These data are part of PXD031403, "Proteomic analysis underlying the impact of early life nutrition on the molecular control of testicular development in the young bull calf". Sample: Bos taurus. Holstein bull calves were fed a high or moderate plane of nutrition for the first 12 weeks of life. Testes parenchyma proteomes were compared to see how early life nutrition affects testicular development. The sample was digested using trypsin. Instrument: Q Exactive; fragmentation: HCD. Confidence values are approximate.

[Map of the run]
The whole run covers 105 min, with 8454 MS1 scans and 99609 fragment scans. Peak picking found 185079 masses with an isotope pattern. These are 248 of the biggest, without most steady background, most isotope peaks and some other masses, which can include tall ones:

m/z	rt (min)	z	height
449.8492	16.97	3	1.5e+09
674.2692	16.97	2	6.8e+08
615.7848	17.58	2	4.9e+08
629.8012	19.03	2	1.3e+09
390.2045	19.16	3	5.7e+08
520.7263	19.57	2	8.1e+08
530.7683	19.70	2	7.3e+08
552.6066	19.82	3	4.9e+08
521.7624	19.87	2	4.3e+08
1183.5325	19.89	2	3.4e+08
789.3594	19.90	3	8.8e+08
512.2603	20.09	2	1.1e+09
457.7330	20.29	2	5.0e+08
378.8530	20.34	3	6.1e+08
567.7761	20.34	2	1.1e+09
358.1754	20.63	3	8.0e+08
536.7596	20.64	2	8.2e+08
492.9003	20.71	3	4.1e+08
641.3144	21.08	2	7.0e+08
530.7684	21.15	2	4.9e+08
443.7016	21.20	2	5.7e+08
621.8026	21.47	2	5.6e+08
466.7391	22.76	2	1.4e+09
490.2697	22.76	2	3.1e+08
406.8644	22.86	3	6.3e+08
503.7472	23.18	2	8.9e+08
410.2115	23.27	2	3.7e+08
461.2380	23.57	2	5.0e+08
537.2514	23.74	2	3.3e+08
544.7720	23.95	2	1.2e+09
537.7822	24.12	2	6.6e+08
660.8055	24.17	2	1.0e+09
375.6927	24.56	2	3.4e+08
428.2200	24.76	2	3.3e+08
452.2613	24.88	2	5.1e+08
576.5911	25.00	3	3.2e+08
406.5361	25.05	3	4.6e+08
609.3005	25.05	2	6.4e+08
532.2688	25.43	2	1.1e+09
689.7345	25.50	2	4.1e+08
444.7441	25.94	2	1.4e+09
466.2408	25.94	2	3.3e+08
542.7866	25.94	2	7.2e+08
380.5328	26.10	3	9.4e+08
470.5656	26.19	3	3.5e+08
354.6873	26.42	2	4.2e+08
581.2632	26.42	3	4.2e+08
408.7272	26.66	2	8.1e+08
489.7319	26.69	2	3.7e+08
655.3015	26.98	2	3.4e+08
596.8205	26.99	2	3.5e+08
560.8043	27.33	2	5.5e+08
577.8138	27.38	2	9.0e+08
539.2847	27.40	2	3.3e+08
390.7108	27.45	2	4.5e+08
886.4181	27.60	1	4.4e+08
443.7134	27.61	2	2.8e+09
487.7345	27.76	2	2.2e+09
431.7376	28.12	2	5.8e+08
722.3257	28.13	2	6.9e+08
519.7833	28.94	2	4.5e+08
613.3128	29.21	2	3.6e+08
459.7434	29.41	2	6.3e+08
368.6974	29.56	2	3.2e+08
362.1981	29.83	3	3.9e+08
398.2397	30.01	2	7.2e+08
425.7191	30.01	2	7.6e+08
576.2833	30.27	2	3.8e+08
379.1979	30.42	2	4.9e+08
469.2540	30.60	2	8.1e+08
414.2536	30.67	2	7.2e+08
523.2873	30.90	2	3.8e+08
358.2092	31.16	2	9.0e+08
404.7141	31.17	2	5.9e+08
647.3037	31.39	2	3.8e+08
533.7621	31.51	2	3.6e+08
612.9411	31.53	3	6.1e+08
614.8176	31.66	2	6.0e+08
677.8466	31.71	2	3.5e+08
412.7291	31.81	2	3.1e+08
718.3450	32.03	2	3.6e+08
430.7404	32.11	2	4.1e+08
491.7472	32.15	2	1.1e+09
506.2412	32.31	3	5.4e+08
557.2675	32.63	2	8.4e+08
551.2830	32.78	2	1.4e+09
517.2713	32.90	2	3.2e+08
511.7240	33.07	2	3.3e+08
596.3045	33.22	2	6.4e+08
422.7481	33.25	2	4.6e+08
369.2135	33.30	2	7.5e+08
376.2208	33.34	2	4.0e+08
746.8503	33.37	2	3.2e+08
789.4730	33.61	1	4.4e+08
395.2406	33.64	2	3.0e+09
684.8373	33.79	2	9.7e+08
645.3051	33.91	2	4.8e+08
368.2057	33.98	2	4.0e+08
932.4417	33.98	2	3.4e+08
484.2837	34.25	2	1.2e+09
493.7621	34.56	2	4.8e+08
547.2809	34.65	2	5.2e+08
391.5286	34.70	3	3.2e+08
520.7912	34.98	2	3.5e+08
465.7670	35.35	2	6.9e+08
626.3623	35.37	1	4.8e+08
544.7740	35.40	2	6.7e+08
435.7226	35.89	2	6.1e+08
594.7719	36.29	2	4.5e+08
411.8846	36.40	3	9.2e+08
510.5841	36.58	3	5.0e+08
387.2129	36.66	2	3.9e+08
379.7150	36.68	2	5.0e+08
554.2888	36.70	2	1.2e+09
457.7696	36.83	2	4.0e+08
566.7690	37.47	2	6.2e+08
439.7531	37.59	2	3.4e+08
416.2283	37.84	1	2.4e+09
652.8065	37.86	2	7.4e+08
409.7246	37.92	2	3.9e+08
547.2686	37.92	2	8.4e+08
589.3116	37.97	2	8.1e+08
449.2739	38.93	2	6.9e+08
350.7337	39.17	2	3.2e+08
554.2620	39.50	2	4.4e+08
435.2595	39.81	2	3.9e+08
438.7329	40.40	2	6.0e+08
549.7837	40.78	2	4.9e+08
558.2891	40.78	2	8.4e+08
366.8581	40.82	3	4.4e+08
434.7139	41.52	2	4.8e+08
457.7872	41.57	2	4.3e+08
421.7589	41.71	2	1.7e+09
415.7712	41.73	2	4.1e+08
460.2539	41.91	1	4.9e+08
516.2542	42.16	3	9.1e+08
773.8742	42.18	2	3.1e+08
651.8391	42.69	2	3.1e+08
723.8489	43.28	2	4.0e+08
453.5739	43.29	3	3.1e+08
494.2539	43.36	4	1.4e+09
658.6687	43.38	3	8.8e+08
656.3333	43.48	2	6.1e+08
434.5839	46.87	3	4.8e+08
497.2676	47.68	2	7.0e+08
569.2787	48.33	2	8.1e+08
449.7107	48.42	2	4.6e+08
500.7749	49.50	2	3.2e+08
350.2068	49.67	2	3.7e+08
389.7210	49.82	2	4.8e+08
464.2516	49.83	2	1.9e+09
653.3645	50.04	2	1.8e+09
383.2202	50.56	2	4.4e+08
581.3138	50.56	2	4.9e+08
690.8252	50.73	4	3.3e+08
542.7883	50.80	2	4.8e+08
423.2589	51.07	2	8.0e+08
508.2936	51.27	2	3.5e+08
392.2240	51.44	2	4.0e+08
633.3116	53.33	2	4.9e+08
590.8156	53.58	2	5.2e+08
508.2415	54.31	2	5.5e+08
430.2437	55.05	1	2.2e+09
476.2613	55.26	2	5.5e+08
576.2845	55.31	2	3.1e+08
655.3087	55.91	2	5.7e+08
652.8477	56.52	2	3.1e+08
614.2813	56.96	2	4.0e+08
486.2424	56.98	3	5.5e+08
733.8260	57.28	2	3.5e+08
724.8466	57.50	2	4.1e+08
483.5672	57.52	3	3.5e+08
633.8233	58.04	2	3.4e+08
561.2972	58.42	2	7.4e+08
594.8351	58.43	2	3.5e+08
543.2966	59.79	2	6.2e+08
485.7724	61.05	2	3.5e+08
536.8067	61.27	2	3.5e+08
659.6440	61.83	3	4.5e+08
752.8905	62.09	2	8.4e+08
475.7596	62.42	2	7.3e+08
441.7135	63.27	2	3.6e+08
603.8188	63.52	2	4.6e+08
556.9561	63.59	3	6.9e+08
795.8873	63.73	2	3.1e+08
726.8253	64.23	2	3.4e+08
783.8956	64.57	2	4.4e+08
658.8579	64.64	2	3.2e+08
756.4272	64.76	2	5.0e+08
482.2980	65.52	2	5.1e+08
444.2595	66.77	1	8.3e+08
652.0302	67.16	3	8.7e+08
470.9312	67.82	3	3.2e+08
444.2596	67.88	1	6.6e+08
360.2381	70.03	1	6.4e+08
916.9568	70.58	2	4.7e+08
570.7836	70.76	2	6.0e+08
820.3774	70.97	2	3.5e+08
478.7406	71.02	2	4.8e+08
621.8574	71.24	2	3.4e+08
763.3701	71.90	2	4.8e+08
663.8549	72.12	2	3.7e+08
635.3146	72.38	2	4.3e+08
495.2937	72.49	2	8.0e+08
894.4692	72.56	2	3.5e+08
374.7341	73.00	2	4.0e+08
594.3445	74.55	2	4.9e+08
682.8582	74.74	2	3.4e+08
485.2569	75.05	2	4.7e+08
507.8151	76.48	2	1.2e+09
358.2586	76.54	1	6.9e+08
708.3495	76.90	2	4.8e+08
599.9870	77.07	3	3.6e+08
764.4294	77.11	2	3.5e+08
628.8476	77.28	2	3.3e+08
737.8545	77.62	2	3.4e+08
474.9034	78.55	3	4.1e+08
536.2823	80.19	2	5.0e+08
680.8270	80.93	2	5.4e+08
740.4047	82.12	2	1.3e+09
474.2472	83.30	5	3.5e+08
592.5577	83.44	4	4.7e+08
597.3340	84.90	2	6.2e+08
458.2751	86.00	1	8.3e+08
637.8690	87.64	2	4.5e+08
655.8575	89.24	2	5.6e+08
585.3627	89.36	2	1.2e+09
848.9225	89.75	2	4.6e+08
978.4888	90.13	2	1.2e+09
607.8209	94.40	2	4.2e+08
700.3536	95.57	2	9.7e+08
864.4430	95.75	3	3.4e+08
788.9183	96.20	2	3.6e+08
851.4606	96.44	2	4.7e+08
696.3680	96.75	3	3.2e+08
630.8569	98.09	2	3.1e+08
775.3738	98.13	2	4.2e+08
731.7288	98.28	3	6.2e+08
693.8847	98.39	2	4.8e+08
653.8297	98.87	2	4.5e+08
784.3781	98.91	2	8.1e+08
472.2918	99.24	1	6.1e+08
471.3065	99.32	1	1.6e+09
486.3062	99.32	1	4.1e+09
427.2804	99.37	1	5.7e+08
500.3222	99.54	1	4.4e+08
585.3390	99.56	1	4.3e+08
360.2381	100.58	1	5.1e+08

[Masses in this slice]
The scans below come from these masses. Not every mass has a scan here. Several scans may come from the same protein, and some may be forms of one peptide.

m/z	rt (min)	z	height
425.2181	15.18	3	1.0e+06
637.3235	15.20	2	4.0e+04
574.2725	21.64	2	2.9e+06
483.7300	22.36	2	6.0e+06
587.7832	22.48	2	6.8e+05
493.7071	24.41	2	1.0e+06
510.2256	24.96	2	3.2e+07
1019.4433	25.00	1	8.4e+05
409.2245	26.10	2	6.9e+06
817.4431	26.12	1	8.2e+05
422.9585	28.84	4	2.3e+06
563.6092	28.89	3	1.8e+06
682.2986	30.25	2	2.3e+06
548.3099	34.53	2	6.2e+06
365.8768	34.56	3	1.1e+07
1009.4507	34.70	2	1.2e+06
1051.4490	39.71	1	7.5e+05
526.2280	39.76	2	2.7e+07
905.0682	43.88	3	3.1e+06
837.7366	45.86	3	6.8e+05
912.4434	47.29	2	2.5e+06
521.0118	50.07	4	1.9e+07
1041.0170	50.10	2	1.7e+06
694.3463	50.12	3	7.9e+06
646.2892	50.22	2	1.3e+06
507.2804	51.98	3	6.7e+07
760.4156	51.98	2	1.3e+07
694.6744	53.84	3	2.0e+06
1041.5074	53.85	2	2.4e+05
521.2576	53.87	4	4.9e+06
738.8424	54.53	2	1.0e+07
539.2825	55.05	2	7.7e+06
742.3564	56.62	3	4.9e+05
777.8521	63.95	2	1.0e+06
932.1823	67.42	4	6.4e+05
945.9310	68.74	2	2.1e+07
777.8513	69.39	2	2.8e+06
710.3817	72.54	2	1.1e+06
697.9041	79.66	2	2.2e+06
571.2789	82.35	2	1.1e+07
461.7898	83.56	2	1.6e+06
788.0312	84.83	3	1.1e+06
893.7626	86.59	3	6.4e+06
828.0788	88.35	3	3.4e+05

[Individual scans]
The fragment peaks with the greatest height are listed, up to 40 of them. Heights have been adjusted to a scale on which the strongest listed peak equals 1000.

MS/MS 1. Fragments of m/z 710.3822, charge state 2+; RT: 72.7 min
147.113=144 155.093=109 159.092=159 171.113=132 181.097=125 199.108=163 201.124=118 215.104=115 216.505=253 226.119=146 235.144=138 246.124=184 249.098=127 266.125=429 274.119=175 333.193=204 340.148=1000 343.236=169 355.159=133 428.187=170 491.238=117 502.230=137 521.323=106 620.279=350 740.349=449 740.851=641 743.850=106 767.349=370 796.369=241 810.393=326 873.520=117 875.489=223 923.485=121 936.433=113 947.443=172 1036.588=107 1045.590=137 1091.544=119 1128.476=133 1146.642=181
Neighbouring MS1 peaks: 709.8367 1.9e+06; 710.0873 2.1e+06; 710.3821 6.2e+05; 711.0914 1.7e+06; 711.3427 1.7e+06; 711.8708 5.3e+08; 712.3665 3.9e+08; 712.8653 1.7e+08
Rank 1: SWTAVETVAQISK, 0.90
Peak annotations:
- y1, 147.113
- Imm-W, 159.092
- a2, 246.124
- b2, 274.119
- y8, 875.489
- y10, 1045.590
- y11, 1146.642

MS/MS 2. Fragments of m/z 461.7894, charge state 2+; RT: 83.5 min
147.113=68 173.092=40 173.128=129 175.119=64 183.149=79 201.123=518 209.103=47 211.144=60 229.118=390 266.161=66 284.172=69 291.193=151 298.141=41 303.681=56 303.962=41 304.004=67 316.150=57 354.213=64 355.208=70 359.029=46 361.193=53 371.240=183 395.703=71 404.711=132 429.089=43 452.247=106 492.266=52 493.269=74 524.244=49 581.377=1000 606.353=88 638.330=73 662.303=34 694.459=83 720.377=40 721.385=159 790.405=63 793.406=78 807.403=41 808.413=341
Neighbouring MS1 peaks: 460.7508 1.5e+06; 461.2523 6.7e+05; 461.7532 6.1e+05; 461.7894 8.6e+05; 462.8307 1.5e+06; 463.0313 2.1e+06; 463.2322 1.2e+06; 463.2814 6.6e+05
Rank 1: DLLPLPVR, 0.95
Peak annotations:
- y1, 175.119
- internal-LP-CO, 183.149
- a2, 201.123
- internal-LP, 211.144
- b2, 229.118
- y5++, 291.193
- y3-NH3, 354.213
- y3, 371.240
- y5, 581.377
- y6, 694.459

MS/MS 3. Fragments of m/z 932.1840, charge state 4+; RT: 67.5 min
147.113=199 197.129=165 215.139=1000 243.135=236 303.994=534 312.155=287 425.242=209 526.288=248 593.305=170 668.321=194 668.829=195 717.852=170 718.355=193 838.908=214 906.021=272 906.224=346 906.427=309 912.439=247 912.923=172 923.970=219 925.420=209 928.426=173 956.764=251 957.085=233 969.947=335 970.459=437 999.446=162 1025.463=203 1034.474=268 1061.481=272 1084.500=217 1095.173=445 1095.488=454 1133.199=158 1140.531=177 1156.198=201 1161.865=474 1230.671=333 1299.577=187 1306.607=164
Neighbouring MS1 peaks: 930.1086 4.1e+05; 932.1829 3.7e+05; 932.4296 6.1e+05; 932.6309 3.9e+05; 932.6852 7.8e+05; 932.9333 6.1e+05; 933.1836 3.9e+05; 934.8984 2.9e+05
Rank 1: EISLTWQRNGEDQTQDM(+15.99)ELVETRPSGDGNFQK at M+1, 0.55; or EISLTWQRN(+0.98)GEDQTQDM(+15.99)ELVETRPSGDGNFQK, 0.30
Either deamidation, or the instrument picked a heavier isotope.
Peak annotations, assuming the first:
- y1, 147.113
- a2, 215.139
- b2, 243.135
- b3-H2O, 312.155
- b4-H2O, 425.242
- b5-H2O, 526.288
- y5, 593.305
- y12++, 668.321
- y12++ isotope, 668.829
- y13++, 717.852
- y13++ isotope, 718.355
- y15++, 838.908
- y16++, 912.439
- y17++, 969.947
- y18-NH3++, 1025.463
- y19++, 1084.500

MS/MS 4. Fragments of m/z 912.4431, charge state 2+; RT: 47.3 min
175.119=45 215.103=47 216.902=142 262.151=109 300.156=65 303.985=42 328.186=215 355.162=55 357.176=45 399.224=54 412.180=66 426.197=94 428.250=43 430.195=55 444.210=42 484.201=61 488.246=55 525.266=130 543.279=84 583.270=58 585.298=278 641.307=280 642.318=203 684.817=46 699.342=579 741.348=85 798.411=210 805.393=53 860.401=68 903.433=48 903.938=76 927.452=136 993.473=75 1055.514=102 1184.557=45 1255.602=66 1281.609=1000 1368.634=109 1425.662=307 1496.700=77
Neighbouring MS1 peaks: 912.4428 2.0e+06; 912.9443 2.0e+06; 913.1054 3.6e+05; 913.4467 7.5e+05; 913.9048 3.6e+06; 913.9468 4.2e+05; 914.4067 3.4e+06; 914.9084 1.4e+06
Rank 1: VDLAGSPEQEVGGPPESR, 0.99
Peak annotations:
- y1, 175.119
- b2, 215.103
- y2, 262.151
- internal-DLA, 300.156
- b3, 328.186
- internal-PEQ, 355.162
- internal-QEV, 357.176
- b4, 399.224
- internal-PEQE, 484.201
- y4, 488.246
- b6-H2O, 525.266
- b6, 543.279
- internal-PEQEV, 583.270
- y5, 585.298
- y12++, 641.307
- y6, 642.318
- y13++, 684.817
- y7, 699.342
- y8, 798.411
- y16++, 805.393
- parent-H2O++, 903.433
- parent-NH3++, 903.938
- y9, 927.452
- y10, 1055.514
- y11, 1184.557
- y12, 1281.609
- y13, 1368.634
- y14, 1425.662
- y15, 1496.700

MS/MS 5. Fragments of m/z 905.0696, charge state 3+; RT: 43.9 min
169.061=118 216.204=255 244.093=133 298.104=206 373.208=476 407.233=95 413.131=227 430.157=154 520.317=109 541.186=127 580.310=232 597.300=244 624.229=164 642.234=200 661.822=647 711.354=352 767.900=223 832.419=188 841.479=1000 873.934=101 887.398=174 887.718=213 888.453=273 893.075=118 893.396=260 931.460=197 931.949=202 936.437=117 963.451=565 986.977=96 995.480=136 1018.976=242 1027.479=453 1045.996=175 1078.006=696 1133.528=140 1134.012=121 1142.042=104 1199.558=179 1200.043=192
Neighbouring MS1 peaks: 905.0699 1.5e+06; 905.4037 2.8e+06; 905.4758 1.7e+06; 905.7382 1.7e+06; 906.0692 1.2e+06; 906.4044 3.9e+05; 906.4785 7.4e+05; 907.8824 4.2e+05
Rank 1: EGEDQTQDM(+15.99)ELVETRPSGDGTFQK, 0.99
Peak annotations:
- b2-H2O, 169.061
- internal-DQ, 244.093
- b3-H2O, 298.104
- b4-H2O, 413.131
- internal-GEDQ, 430.157
- b5-H2O, 541.186
- y5, 580.310
- y11++, 597.300
- b6-H2O, 642.234
- y12++, 661.822
- y13++, 711.354
- y14++, 767.900
- y15++, 832.419
- y9, 936.437
- y17++, 963.451
- y18-CH4SO++, 995.480
- y18-NH3++, 1018.976
- y18++, 1027.479
- y19++, 1078.006
- y20-NH3++, 1133.528
- y20++, 1142.042
- y21++, 1199.558

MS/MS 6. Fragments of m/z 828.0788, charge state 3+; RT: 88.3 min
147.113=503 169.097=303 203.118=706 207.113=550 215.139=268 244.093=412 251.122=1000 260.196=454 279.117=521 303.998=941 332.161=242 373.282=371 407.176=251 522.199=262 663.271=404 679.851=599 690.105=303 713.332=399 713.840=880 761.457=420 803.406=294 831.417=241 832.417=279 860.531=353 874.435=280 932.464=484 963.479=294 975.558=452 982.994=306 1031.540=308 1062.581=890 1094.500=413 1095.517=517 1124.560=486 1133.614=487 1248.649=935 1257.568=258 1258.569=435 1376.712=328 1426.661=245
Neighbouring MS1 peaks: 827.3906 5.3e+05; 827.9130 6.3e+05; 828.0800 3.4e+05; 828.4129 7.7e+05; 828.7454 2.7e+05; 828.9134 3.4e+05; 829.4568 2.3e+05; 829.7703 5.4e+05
Rank 1: AYGNLGNTHYLLGSFAEATAFHK, 0.60
Peak annotations:
- y1, 147.113
- a2, 207.113
- y7, 803.406
- b16-H2O++, 831.417
- y8, 874.435
- y21++, 1124.560
Another precursor seems to contribute: FMQDASDVM(+15.99)QLLLK (2+), giving y2 260.196, b2 279.117, y3 373.282, b3 407.176, b4 522.199, y6 761.457, y7 860.531, y8 975.558, y9 1062.581, y11 1248.649, y12 1376.712

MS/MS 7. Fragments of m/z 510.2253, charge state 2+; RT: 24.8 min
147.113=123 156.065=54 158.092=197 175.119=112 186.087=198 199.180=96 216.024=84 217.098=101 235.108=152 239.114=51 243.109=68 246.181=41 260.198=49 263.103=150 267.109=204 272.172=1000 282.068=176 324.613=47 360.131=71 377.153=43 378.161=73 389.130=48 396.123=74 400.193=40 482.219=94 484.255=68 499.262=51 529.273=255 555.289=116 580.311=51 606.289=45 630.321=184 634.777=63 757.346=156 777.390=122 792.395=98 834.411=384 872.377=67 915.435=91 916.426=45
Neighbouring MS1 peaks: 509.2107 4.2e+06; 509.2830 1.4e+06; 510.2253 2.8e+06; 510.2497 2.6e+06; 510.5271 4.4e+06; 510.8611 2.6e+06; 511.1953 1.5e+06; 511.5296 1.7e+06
Rank 1: FDSDAPDPR, 0.99
Peak annotations:
- y1-NH3, 158.092
- y1, 175.119
- a2, 235.108
- b2, 263.103
- y2, 272.172
- internal-DSDA, 389.130
- y4, 484.255
- y5, 555.289
- y7, 757.346
- y8, 872.377
Another precursor seems to contribute: NAGFTPQER (2+), giving b2 186.087, b3 243.109, y4 529.273, y5 630.321, y6 777.390, y7 834.411

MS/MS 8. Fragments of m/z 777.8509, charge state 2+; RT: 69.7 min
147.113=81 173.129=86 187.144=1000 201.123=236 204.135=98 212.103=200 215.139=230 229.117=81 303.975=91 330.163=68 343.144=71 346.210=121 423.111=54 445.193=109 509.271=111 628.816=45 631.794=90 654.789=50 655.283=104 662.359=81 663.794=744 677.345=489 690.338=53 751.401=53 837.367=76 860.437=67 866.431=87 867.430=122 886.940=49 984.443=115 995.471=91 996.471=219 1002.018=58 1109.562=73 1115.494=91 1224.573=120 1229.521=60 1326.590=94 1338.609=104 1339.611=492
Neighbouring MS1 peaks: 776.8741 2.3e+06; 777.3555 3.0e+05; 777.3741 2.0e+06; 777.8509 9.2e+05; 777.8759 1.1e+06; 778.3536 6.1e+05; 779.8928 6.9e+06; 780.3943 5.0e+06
Rank 1: DIPNMFM(+15.99)DSAGGVGK, 0.99
Peak annotations:
- y1, 147.113
- a2, 201.123
- y2, 204.135
- b2, 229.117
- internal-PNM, 343.144
- y13-CH4SO++, 631.794
- y13-H2O++, 654.789
- y13-NH3++, 655.283
- y13++, 663.794
- y8, 690.338
- y9, 837.367
- y10, 984.443
- y11, 1115.494
- y12, 1229.521
- y13, 1326.590

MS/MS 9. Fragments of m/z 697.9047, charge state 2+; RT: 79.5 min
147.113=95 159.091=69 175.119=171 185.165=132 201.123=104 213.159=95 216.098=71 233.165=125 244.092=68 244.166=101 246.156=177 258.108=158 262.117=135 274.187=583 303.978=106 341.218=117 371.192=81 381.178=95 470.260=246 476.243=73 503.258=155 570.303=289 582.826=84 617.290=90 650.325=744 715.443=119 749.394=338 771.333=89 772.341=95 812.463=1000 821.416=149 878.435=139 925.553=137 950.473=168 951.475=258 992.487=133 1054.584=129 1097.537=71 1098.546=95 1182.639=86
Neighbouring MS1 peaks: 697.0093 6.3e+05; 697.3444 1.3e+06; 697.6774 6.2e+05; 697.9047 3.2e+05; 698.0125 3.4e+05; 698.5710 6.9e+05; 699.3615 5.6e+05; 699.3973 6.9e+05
Rank 1: IVQEIPQLLDAR, 0.99
Peak annotations:
- y1, 175.119
- a2, 185.165
- b2, 213.159
- y2, 246.156
- b3, 341.218
- internal-QEI, 371.192
- b4, 470.260
- y10-H2O++, 582.826
- y7, 812.463
- y8, 925.553
- y9, 1054.584
- y10, 1182.639

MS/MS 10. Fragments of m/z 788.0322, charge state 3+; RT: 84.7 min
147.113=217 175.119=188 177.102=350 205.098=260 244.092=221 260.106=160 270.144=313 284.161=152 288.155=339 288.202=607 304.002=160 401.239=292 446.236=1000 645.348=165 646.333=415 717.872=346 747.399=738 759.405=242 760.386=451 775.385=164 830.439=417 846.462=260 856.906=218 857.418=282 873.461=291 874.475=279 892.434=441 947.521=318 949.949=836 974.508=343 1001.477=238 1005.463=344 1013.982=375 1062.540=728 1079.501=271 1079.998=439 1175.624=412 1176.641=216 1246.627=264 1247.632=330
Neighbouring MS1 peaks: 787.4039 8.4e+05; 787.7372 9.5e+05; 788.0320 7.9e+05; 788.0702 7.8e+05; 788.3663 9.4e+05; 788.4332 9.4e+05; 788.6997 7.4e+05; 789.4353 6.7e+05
Rank 1: GFMQDAYDGRDYLALNEDLR, 0.50; or GFMQDAYDGRDYIALNEDLR, 0.50
Mass alone cannot separate the I and L versions.
Peak annotations, assuming the first:
- y1, 175.119
- a2, 177.102
- b2, 205.098
- y2, 288.202
- y12++, 717.872
- y6, 759.405
- y13++, 775.385
- y7, 830.439
- y14++, 856.906
- y15++, 892.434
- y16++, 949.949
- y17-NH3++, 1005.463
- y17++, 1013.982
- y18++, 1079.501
- y18++ isotope, 1079.998
Another precursor seems to contribute: SSLLLDTVTSIPSSR (2+), giving b3 288.155, b4 401.239, y4 446.236, y7 747.399, y9 947.521, y10 1062.540, y11 1175.624

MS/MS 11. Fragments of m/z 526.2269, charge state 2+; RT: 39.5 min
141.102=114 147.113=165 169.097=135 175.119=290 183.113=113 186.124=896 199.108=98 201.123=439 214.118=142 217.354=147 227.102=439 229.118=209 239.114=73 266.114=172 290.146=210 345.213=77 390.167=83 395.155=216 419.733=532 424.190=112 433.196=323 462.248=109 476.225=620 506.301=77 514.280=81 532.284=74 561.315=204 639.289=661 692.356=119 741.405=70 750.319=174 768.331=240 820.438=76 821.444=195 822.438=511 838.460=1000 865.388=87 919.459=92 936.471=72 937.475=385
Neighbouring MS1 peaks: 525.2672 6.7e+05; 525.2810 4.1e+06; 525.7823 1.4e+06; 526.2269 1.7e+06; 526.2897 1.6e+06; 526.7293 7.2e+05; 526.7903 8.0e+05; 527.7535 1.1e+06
Rank 1: EGPEYWDR, 0.99
Peak annotations:
- y1, 175.119
- b3-H2O, 266.114
- y2, 290.146
- internal-PEY, 390.167
- b4-H2O, 395.155
- y6-H2O++, 424.190
- y6++, 433.196
- y3, 476.225
- y4, 639.289
- y5-H2O, 750.319
- y5, 768.331
- y6, 865.388

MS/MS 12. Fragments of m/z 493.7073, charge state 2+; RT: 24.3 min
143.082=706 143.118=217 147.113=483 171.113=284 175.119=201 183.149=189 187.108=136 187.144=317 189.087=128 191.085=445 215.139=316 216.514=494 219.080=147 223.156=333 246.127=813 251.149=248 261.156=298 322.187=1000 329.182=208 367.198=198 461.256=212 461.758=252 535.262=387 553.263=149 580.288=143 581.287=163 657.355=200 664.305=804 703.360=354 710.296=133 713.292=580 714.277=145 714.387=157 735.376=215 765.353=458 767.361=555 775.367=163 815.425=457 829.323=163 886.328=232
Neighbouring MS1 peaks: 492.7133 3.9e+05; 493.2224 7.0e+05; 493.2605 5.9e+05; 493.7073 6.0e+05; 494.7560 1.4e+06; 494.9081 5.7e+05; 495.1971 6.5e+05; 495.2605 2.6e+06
Rank 1: C(+57.02)IC(+57.02)ADGYK, 0.99
Peak annotations:
- y1, 147.113
- a2, 246.127
- y3, 367.198
- y5, 553.263
- y6, 713.292

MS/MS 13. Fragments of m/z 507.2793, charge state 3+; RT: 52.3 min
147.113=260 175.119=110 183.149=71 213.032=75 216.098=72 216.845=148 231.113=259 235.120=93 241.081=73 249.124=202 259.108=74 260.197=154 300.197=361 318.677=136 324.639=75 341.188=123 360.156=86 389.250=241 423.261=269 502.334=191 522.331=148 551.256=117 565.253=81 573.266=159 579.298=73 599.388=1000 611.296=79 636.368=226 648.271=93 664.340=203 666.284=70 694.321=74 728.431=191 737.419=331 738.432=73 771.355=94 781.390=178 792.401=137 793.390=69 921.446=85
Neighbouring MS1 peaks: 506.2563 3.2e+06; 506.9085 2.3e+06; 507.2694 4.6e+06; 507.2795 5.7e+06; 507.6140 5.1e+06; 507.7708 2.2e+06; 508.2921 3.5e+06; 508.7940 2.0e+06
Rank 1: VQHEGLQEPLTLR, 0.99
Peak annotations:
- y1, 175.119
- y5++, 300.197
- y3, 389.250
- y4, 502.334
- b5, 551.256
- y5, 599.388
- b6, 664.340
- y6, 728.431
- b7, 792.401
- b8, 921.446

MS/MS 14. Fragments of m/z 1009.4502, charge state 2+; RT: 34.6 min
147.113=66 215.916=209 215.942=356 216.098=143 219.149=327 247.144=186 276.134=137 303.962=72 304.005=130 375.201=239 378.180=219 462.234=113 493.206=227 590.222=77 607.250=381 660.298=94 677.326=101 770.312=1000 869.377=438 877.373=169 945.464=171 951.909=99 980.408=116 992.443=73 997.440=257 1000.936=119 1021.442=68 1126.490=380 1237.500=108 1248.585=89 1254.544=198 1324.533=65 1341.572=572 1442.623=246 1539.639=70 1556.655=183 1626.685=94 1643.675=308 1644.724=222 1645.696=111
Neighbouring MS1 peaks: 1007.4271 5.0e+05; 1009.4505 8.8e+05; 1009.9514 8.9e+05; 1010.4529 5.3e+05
Rank 1: VFQSNTSQEQVYNDC(+57.02)AK, 0.99
Peak annotations:
- y1, 147.113
- internal-QS, 216.098
- a2, 219.149
- b2, 247.144
- internal-FQ, 276.134
- b3, 375.201
- y3, 378.180
- b4, 462.234
- y4, 493.206
- y5-NH3, 590.222
- y5, 607.250
- b6-NH3, 660.298
- b6, 677.326
- y6, 770.312
- y7, 869.377
- y15-H2O++, 877.373
- y8-NH3, 980.408
- y8, 997.440
- parent-NH3++, 1000.936
- y9, 1126.490
- y10-NH3, 1237.500
- b11, 1248.585
- y10, 1254.544
- y11-NH3, 1324.533
- y11, 1341.572
- y12, 1442.623
- y13-NH3, 1539.639
- y13, 1556.655
- y14-NH3, 1626.685
- y14, 1643.675

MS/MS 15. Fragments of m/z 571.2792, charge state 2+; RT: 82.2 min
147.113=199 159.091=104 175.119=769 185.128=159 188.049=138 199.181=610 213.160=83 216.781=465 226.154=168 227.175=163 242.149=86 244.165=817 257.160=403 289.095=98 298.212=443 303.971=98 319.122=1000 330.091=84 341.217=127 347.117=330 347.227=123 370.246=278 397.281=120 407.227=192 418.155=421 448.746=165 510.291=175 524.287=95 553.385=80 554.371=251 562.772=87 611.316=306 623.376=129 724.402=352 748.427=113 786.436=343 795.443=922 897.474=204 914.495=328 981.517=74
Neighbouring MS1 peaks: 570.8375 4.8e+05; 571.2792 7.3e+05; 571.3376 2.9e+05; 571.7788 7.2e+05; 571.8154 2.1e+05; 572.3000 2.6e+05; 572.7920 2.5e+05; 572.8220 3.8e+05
Rank 1: C(+57.02)WALGFYPK, 0.99
Peak annotations:
- y1, 147.113
- Imm-W, 159.091
- internal-AL, 185.128
- y2-H2O, 226.154
- internal-ALG, 242.149
- y2, 244.165
- a2, 319.122
- b2, 347.117
- y3, 407.227
- b3, 418.155
- y5, 611.316
- y6, 724.402
- y7, 795.443
- y8, 981.517
Another precursor seems to contribute: LLQYLYSLK (2+), giving b2 227.175, y3 347.227, y4 510.291, y5 623.376, y6 786.436, y7 914.495

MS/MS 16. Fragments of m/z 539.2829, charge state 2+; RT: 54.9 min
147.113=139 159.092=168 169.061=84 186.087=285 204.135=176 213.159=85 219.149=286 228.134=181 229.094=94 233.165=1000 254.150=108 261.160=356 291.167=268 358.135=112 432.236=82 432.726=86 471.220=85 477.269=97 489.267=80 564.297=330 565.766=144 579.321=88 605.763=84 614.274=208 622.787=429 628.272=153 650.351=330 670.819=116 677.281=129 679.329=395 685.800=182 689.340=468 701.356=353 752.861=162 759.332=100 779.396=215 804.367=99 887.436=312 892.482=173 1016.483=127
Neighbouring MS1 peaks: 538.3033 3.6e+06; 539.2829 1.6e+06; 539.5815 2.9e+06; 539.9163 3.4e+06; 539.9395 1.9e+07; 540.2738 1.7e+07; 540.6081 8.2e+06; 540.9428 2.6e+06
Rank 1: ANLEAFAVDK, 0.99
Peak annotations:
- y1, 147.113
- b2-NH3, 169.061
- b2, 186.087
- y5, 579.321
- y6, 650.351
- y7, 779.396
- y8, 892.482

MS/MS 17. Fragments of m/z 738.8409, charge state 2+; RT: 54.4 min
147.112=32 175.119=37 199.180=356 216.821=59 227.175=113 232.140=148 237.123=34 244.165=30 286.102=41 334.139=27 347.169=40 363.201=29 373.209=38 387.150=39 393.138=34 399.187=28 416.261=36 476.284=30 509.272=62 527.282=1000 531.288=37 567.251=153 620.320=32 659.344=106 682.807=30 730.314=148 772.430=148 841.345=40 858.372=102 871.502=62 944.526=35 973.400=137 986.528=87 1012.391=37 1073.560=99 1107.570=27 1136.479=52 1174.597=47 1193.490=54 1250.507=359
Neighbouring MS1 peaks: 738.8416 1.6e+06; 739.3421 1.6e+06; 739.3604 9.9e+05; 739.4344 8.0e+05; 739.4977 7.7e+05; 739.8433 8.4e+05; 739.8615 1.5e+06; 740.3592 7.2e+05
Rank 1: LLGGYDQYGYDGR, 0.99
Peak annotations:
- y1, 175.119
- a2, 199.180
- b2, 227.175
- y2, 232.140
- y3, 347.169
- internal-GGYD, 393.138
- y5, 567.251
- y6, 730.314
- y7-NH3, 841.345
- y7, 858.372
- y8, 973.400
- y10, 1193.490
- y11, 1250.507

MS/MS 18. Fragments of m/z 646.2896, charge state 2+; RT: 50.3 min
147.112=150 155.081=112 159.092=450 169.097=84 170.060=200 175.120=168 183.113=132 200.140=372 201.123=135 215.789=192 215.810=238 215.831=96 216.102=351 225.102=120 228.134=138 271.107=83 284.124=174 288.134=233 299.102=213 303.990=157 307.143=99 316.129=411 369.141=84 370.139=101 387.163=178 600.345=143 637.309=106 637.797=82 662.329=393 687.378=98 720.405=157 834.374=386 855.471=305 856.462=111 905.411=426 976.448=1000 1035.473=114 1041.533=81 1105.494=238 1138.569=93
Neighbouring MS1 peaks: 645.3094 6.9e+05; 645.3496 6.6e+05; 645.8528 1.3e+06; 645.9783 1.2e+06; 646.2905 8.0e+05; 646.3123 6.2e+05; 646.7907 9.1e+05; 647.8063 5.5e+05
Rank 1: WEAAGDAETWR, 0.98
Peak annotations:
- Imm-W, 159.092
- y1, 175.120
- a2, 288.134
- b2, 316.129
- b3, 387.163
- y5, 662.329
- y7, 834.374
- y8, 905.411
- y9, 976.448
- y10, 1105.494

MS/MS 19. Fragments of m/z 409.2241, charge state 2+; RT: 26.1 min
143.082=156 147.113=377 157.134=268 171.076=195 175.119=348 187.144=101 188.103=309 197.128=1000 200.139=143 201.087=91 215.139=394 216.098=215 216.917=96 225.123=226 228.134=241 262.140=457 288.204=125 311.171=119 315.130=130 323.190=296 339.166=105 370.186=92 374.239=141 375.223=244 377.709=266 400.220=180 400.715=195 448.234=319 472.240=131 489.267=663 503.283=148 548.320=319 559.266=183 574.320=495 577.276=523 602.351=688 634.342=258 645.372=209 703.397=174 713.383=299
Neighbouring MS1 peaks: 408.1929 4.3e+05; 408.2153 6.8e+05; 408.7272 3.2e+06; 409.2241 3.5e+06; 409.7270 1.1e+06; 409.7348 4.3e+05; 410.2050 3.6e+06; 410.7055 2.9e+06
Rank 1: NTLNIDK, 0.99
Peak annotations:
- y1, 147.113
- a2, 188.103
- b2, 216.098
- y2, 262.140
- b3-H2O, 311.171
- y3, 375.223
- parent-H2O++, 400.220
- parent-NH3++, 400.715
- y4-NH3, 472.240
- y4, 489.267
- y5, 602.351
- y6, 703.397

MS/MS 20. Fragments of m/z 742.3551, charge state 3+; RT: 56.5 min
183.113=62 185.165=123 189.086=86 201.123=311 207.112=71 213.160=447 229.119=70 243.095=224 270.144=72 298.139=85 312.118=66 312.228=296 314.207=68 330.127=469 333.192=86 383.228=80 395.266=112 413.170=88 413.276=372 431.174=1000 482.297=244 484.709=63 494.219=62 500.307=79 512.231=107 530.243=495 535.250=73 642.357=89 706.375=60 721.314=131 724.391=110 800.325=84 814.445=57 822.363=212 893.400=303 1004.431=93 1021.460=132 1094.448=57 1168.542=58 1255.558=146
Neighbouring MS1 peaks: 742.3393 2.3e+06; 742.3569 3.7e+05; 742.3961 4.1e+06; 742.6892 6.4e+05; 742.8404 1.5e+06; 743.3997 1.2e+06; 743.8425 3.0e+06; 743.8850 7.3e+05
Rank 1: C(+57.02)PLEDGQPAAAEATATPALEGR, 0.60
Peak annotations:
- y6, 642.357
- b7, 800.325
- y8, 814.445
- b10-H2O, 1021.460
Another precursor seems to contribute: EVSFQATGESDWK (2+), giving b2 229.119, y2 333.192, y4 535.250, y6 721.314, y7 822.363, y8 893.400, y11 1255.558

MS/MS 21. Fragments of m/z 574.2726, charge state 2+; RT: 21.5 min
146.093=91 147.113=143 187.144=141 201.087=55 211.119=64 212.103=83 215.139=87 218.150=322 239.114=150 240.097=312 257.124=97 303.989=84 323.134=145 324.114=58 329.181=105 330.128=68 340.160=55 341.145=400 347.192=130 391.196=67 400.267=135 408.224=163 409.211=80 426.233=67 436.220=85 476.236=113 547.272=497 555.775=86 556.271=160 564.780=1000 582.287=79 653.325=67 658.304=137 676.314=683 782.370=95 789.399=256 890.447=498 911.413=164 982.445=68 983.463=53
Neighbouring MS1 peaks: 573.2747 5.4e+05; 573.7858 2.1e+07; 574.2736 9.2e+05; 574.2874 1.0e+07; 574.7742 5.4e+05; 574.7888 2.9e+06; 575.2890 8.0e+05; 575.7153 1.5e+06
Rank 1: FDSDAPDPRK, 0.50; or EGVGTVEEEAK, 0.10
More than one sequence is compatible with the scan.
Peak annotations, assuming the first:
- y1, 147.113
- y7-NH3++, 391.196
- y3, 400.267
- y9-H2O, 982.445

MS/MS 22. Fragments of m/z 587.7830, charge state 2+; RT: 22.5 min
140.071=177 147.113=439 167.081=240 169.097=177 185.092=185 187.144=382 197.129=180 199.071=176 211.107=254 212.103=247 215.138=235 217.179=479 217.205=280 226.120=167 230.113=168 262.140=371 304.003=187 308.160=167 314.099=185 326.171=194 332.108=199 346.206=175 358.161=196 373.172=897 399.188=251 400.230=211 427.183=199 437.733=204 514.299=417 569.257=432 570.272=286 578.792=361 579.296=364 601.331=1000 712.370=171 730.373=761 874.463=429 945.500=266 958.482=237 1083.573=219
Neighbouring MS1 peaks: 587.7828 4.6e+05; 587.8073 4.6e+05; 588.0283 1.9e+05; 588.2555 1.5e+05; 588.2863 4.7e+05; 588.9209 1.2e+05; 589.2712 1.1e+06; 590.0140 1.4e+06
Rank 1: ESDLESPAAQK, 0.99
Peak annotations:
- y1, 147.113
- b2-H2O, 199.071
- b3-H2O, 314.099
- b3, 332.108
- y3, 346.206
- internal-DLE, 358.161
- b4-H2O, 427.183
- y5, 514.299
- y6, 601.331
- y7, 730.373
- y9, 958.482

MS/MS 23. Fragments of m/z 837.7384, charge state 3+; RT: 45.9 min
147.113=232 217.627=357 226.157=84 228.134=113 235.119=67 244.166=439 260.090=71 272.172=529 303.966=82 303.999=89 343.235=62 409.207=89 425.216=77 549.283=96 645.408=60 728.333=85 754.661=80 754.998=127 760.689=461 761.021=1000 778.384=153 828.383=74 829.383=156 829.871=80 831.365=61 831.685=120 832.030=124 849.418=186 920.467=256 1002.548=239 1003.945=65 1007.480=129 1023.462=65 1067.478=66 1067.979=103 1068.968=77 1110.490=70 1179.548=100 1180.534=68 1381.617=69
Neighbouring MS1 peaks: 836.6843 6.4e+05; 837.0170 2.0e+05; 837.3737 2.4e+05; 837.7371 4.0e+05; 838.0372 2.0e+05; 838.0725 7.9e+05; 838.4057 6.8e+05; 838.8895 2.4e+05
Rank 1: RQTYTQAASGDSDQGSDVSLTVPK, 0.90
Peak annotations:
- y1, 147.113
- y2-H2O, 226.157
- y2, 244.166
- internal-SGD, 260.090
- y3, 343.235
- b7++, 425.216
- b4, 549.283
- b6, 778.384
- b7, 849.418
- b8, 920.467
- y10, 1002.548
- b9, 1007.480
- b11, 1179.548
- b13, 1381.617

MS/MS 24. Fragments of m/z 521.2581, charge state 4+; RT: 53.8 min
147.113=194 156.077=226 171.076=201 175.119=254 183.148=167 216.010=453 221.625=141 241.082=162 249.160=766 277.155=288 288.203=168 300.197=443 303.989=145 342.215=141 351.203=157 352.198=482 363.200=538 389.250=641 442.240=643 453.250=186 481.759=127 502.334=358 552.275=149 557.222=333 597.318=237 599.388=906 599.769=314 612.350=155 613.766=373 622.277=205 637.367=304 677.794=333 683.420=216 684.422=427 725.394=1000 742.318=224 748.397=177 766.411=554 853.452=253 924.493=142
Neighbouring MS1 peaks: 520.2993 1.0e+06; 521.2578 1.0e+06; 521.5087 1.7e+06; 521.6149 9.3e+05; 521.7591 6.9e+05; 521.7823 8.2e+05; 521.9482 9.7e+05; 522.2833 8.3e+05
Compared with scan 13, the neutral mass is about 562.19 Da heavier. The peaks in common include that scan's y1, y3, y4, y5 and y5++.
Rank 1: YTC(+57.02)HVQ(+0.98)HEGLQEPLTLR, 0.85
Peak annotations:
- y1, 175.119
- y2, 288.203
- y5++, 300.197
- y3, 389.250
- y4, 502.334
- b9++, 557.222
- y5, 599.388
- b10++, 613.766
- b11++, 677.794
- b12++, 742.318

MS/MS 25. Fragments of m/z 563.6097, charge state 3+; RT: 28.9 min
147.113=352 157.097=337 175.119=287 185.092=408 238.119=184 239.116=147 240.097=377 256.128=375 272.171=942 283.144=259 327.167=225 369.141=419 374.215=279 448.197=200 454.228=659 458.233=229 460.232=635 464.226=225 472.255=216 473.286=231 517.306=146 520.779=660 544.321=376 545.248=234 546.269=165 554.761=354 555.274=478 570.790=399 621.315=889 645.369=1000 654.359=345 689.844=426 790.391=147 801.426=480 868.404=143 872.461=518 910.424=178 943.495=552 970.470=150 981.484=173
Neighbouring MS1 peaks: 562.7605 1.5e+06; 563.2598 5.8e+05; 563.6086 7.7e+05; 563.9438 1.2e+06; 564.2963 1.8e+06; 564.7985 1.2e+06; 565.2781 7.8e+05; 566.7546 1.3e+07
Rank 1: YFHTAVSRPGDGEPR, 0.99
Peak annotations:
- y1, 175.119
- y2, 272.171
- a2, 283.144
- b3, 448.197
- y4, 458.233
- y13+++, 460.232
- y11++, 570.790
- y12++, 621.315
- y13++, 689.844
- y9, 970.470

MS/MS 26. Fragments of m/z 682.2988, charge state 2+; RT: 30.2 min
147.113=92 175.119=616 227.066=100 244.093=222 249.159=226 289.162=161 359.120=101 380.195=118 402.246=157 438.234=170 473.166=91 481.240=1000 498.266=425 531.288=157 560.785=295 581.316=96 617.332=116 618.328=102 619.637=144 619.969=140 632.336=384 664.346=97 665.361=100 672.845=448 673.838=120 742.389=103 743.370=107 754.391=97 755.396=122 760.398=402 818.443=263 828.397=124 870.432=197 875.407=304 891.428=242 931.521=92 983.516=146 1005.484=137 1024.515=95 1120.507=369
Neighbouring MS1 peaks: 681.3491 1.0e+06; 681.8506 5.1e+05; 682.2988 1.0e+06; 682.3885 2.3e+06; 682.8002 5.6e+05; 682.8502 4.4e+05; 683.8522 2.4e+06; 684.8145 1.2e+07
Rank 1: DQDNMQTELNR, 0.99
Peak annotations:
- y1, 175.119
- b2-NH3, 227.066
- b2, 244.093
- y2, 289.162
- b3, 359.120
- y3, 402.246
- b4, 473.166
- y4, 531.288
- y5, 632.336
- y6-H2O, 742.389
- y6-NH3, 743.370
- y6, 760.398
- y7, 891.428
- y8, 1005.484
- y9, 1120.507

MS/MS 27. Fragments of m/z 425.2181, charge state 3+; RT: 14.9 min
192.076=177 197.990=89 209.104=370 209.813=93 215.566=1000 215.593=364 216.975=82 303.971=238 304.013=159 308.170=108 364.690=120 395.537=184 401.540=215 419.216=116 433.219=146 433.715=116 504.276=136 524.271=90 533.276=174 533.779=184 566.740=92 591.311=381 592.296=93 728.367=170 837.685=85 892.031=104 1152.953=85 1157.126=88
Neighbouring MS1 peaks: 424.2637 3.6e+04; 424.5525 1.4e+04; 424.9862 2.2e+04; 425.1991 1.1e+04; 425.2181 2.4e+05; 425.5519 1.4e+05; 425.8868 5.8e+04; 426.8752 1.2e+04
Rank 1: AHVTHHSISER, 0.99
Peak annotations:
- b2, 209.104
- b3, 308.170
- y6++, 364.690
- y10+++, 401.540
- parent-H2O+++, 419.216
- y7++, 433.219
- y4, 504.276
- y9-H2O++, 524.271
- y9++, 533.276
- y9++ isotope, 533.779
- y5, 591.311
- y6, 728.367

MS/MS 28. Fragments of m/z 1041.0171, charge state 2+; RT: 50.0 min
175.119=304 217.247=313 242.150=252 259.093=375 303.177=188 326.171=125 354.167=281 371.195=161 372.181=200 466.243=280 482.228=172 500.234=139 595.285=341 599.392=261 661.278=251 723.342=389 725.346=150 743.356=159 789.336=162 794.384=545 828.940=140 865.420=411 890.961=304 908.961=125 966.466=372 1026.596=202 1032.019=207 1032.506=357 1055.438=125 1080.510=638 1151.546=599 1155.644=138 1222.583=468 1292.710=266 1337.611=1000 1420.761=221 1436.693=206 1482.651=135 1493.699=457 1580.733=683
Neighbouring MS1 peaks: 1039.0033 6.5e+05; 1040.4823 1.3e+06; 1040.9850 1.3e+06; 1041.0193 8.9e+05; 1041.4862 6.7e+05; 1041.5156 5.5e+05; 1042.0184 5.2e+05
Compared with scan 13, the neutral mass is about 561.20 Da heavier. Recurring here: that scan's y1 and y5. Shifted by that mass: scan 13's b8 to 1482.651 (b12 here).
Rank 1: YTC(+57.02)HVQHEGLQEPLTLR, 0.99
Peak annotations:
- y1, 175.119
- internal-LQE, 371.195
- y5, 599.392
- b5, 661.278
- b6, 789.336
- y14++, 828.940
- y15++, 908.961
- y9, 1026.596
- parent-H2O++, 1032.019
- parent-NH3++, 1032.506
- b8, 1055.438
- y10, 1155.644
- y11, 1292.710
- y12, 1420.761
- b12, 1482.651
Another precursor seems to contribute: EELQSGVDAANTAAQEYQR (2+), giving b2 259.093, y2 303.177, y3 466.243, b4 500.234, y4 595.285, y5 723.342, b7 743.356, y6 794.384, y7 865.420, y8 966.466, y9 1080.510, y10 1151.546, y11 1222.583, y12 1337.611, y14 1493.699, y15 1580.733

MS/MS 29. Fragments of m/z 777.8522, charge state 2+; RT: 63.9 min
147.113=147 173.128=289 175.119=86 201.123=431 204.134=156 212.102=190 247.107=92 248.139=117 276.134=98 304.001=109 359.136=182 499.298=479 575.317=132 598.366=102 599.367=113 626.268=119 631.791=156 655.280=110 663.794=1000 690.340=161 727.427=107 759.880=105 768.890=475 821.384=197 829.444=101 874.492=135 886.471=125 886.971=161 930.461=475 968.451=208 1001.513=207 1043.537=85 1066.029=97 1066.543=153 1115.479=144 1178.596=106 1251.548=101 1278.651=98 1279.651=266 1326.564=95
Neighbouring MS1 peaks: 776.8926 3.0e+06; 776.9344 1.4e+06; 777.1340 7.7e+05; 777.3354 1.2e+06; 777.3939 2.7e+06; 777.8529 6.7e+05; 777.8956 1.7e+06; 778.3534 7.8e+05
Same precursor as scan 8, but 6 min earlier. A modification may sit on another residue here, which would move the fragments between the two sites. Recurring here: that scan's y1, y2, y8, y11, y13 and y13++.
Rank 1: DIPNM(+15.99)FMDSAGGVGK, 0.99
Peak annotations:
- y1, 147.113
- a2, 201.123
- y2, 204.134
- internal-PNM(+15.99), 359.136
- y7, 575.317
- y13-CH4SO++, 631.791
- y13-NH3++, 655.280
- y13++, 663.794
- y8, 690.340
- y9, 821.384
- y10, 968.451
- y11, 1115.479
- y13, 1326.564

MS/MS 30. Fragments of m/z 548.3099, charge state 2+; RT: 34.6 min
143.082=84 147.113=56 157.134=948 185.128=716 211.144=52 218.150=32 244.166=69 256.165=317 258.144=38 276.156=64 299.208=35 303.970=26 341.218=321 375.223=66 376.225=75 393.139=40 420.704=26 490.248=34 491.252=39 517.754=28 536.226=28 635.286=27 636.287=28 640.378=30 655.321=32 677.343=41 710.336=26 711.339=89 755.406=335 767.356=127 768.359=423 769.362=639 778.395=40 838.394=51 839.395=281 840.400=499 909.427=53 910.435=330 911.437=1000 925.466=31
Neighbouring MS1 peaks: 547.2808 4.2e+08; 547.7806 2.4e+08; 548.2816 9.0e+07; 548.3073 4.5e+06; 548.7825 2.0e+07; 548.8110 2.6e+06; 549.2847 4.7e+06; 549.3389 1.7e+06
Rank 1: DALLRADPPK, 0.90
Peak annotations:
- y1, 147.113
- y2, 244.166
- y3, 341.218
- b6, 640.378
- b7, 755.406
Another precursor seems to contribute: ALAAGGYDVEK (2+), giving b2 185.128, b3 256.165, y2 276.156, y3 375.223, y4 490.248, y6 710.336, y7 767.356, y8 838.394, y9 909.427

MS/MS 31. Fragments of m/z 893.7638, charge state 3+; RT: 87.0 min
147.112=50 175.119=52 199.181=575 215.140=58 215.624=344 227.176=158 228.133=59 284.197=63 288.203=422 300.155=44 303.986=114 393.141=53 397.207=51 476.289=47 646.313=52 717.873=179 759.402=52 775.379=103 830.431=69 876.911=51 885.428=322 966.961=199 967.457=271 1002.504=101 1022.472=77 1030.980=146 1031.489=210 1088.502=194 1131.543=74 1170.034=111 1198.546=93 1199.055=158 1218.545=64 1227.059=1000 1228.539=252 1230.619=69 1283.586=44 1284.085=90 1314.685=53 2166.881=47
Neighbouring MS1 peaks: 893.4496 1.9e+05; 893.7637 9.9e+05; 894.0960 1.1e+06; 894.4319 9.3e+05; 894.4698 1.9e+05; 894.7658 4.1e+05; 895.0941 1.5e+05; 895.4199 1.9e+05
Rank 1: LLGGYDQYGYDGRDYLALNEDLR, 0.50; or LLGGYDQYGYDGRDYIALNEDLR, 0.50
Mass alone cannot separate the I and L versions.
Peak annotations, assuming the first:
- y1, 175.119
- a2, 199.181
- b2, 227.176
- internal-LN, 228.133
- b3, 284.197
- y2, 288.203
- internal-GGYD, 393.141
- y5, 646.313
- y12++, 717.873
- y6, 759.402
- y13++, 775.379
- y7, 830.431
- y15-NH3++, 876.911
- y15++, 885.428
- y16++, 966.961
- b9, 967.457
- y17-NH3++, 1022.472
- y17++, 1030.980
- y17++ isotope, 1031.489
- y18++, 1088.502
- y19++, 1170.034
- y20++, 1198.546
- y20++ isotope, 1199.055
- y21-NH3++, 1218.545
- y21++, 1227.059
- y22++, 1283.586
- y22++ isotope, 1284.085

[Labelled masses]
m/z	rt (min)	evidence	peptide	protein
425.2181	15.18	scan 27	AHVTHHSISER	a variant or close relative of MHC class I antigen (O77973)
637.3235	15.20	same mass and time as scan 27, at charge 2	AHVTHHSISER	a variant or close relative of MHC class I antigen (O77973)
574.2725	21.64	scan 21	FDSDAPDPRK (uncertain)	MHC class I antigen (O77973), if the peptide is right
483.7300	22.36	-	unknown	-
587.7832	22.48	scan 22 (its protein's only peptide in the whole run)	ESDLESPAAQK	MINDY2 (rests on one peptide)
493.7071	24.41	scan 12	C(+57.02)IC(+57.02)ADGYK	CRELD1
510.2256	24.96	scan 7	FDSDAPDPR	MHC class I antigen (O77973)
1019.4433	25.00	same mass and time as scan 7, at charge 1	FDSDAPDPR	MHC class I antigen (O77973)
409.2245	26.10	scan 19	NTLNIDK	NUP58
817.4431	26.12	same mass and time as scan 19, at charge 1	NTLNIDK	NUP58
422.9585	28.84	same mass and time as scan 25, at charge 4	YFHTAVSRPGDGEPR	MHC class I antigen (O77973)
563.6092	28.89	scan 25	YFHTAVSRPGDGEPR	MHC class I antigen (O77973)
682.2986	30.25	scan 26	DQDNMQTELNR	KIF5B
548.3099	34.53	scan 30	DALLRADPPK	MHC class I antigen (O77973)
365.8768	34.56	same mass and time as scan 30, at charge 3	DALLRADPPK	MHC class I antigen (O77973)
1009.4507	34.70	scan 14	VFQSNTSQEQVYNDC(+57.02)AK	KIF5B
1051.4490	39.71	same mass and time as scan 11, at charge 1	EGPEYWDR	MHC class I antigen (O77973)
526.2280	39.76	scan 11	EGPEYWDR	MHC class I antigen (O77973)
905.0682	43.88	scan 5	EGEDQTQDM(+15.99)ELVETRPSGDGTFQK	a variant or close relative of MHC class I antigen (O77973)
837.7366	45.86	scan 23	RQTYTQAASGDSDQGSDVSLTVPK	MHC class I antigen (O77973)
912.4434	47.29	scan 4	VDLAGSPEQEVGGPPESR	GPSM1
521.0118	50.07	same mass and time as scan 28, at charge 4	YTC(+57.02)HVQHEGLQEPLTLR	MHC class I antigen (O77973)
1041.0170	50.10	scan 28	YTC(+57.02)HVQHEGLQEPLTLR	MHC class I antigen (O77973)
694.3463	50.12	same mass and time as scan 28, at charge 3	YTC(+57.02)HVQHEGLQEPLTLR	MHC class I antigen (O77973)
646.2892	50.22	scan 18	WEAAGDAETWR	a variant or close relative of MHC class I antigen (O77973)
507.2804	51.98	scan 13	VQHEGLQEPLTLR	MHC class I antigen (O77973)
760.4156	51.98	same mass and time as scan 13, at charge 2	VQHEGLQEPLTLR	MHC class I antigen (O77973)
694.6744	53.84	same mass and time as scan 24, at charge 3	YTC(+57.02)HVQ(+0.98)HEGLQEPLTLR	MHC class I antigen (O77973)
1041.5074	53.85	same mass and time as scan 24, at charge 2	YTC(+57.02)HVQ(+0.98)HEGLQEPLTLR	MHC class I antigen (O77973)
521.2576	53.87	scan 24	YTC(+57.02)HVQ(+0.98)HEGLQEPLTLR	MHC class I antigen (O77973)
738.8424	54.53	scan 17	LLGGYDQYGYDGR	MHC class I antigen (O77973)
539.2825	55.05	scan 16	ANLEAFAVDK	KIF5B
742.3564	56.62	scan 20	C(+57.02)PLEDGQPAAAEATATPALEGR (uncertain)	GPSM1, if the peptide is right
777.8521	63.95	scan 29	DIPNM(+15.99)FMDSAGGVGK	ERLIN2
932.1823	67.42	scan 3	EISLTWQRNGEDQTQDM(+15.99)ELVETRPSGDGNFQK at M+1 (uncertain)	MHC class I antigen (O77973)
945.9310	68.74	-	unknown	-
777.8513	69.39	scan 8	DIPNMFM(+15.99)DSAGGVGK	ERLIN2
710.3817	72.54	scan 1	SWTAVETVAQISK	a variant or close relative of MHC class I antigen (O77973)
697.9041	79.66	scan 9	IVQEIPQLLDAR	NCEH1
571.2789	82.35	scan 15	C(+57.02)WALGFYPK	MHC class I antigen (O77973)
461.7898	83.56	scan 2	DLLPLPVR	GPSM1
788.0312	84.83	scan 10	GFMQDAYDGRDYLALNEDLR (I or L uncertain)	a variant or close relative of MHC class I antigen (O77973)
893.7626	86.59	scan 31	LLGGYDQYGYDGRDYLALNEDLR (I or L uncertain)	MHC class I antigen (O77973)
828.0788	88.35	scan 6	AYGNLGNTHYLLGSFAEATAFHK (uncertain)	GPSM1, if the peptide is right

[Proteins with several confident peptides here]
- Scans 1, 3, 5, 7, 10, 11, 13, 15, 17, 18, 23, 24, 25, 27, 28, 30 and 31: 16 peptides of MHC class I antigen (4221.1, O77973) or of its close relatives. Scan 21 may belong here too.
- Scans 2 and 4: 2 peptides of G-protein-signaling modulator 1 (GPSM1, A0A3Q1MKT3). These scans cover residues 473-480 and 680-697 of its 705 residues. Scans 6 and 20 may belong here too.
- Scans 14, 16 and 26: 3 peptides of Kinesin-like protein (KIF5B, A0A3Q1MXL6). These scans cover residues 51-67, 412-421 and 493-503 of its 990 residues.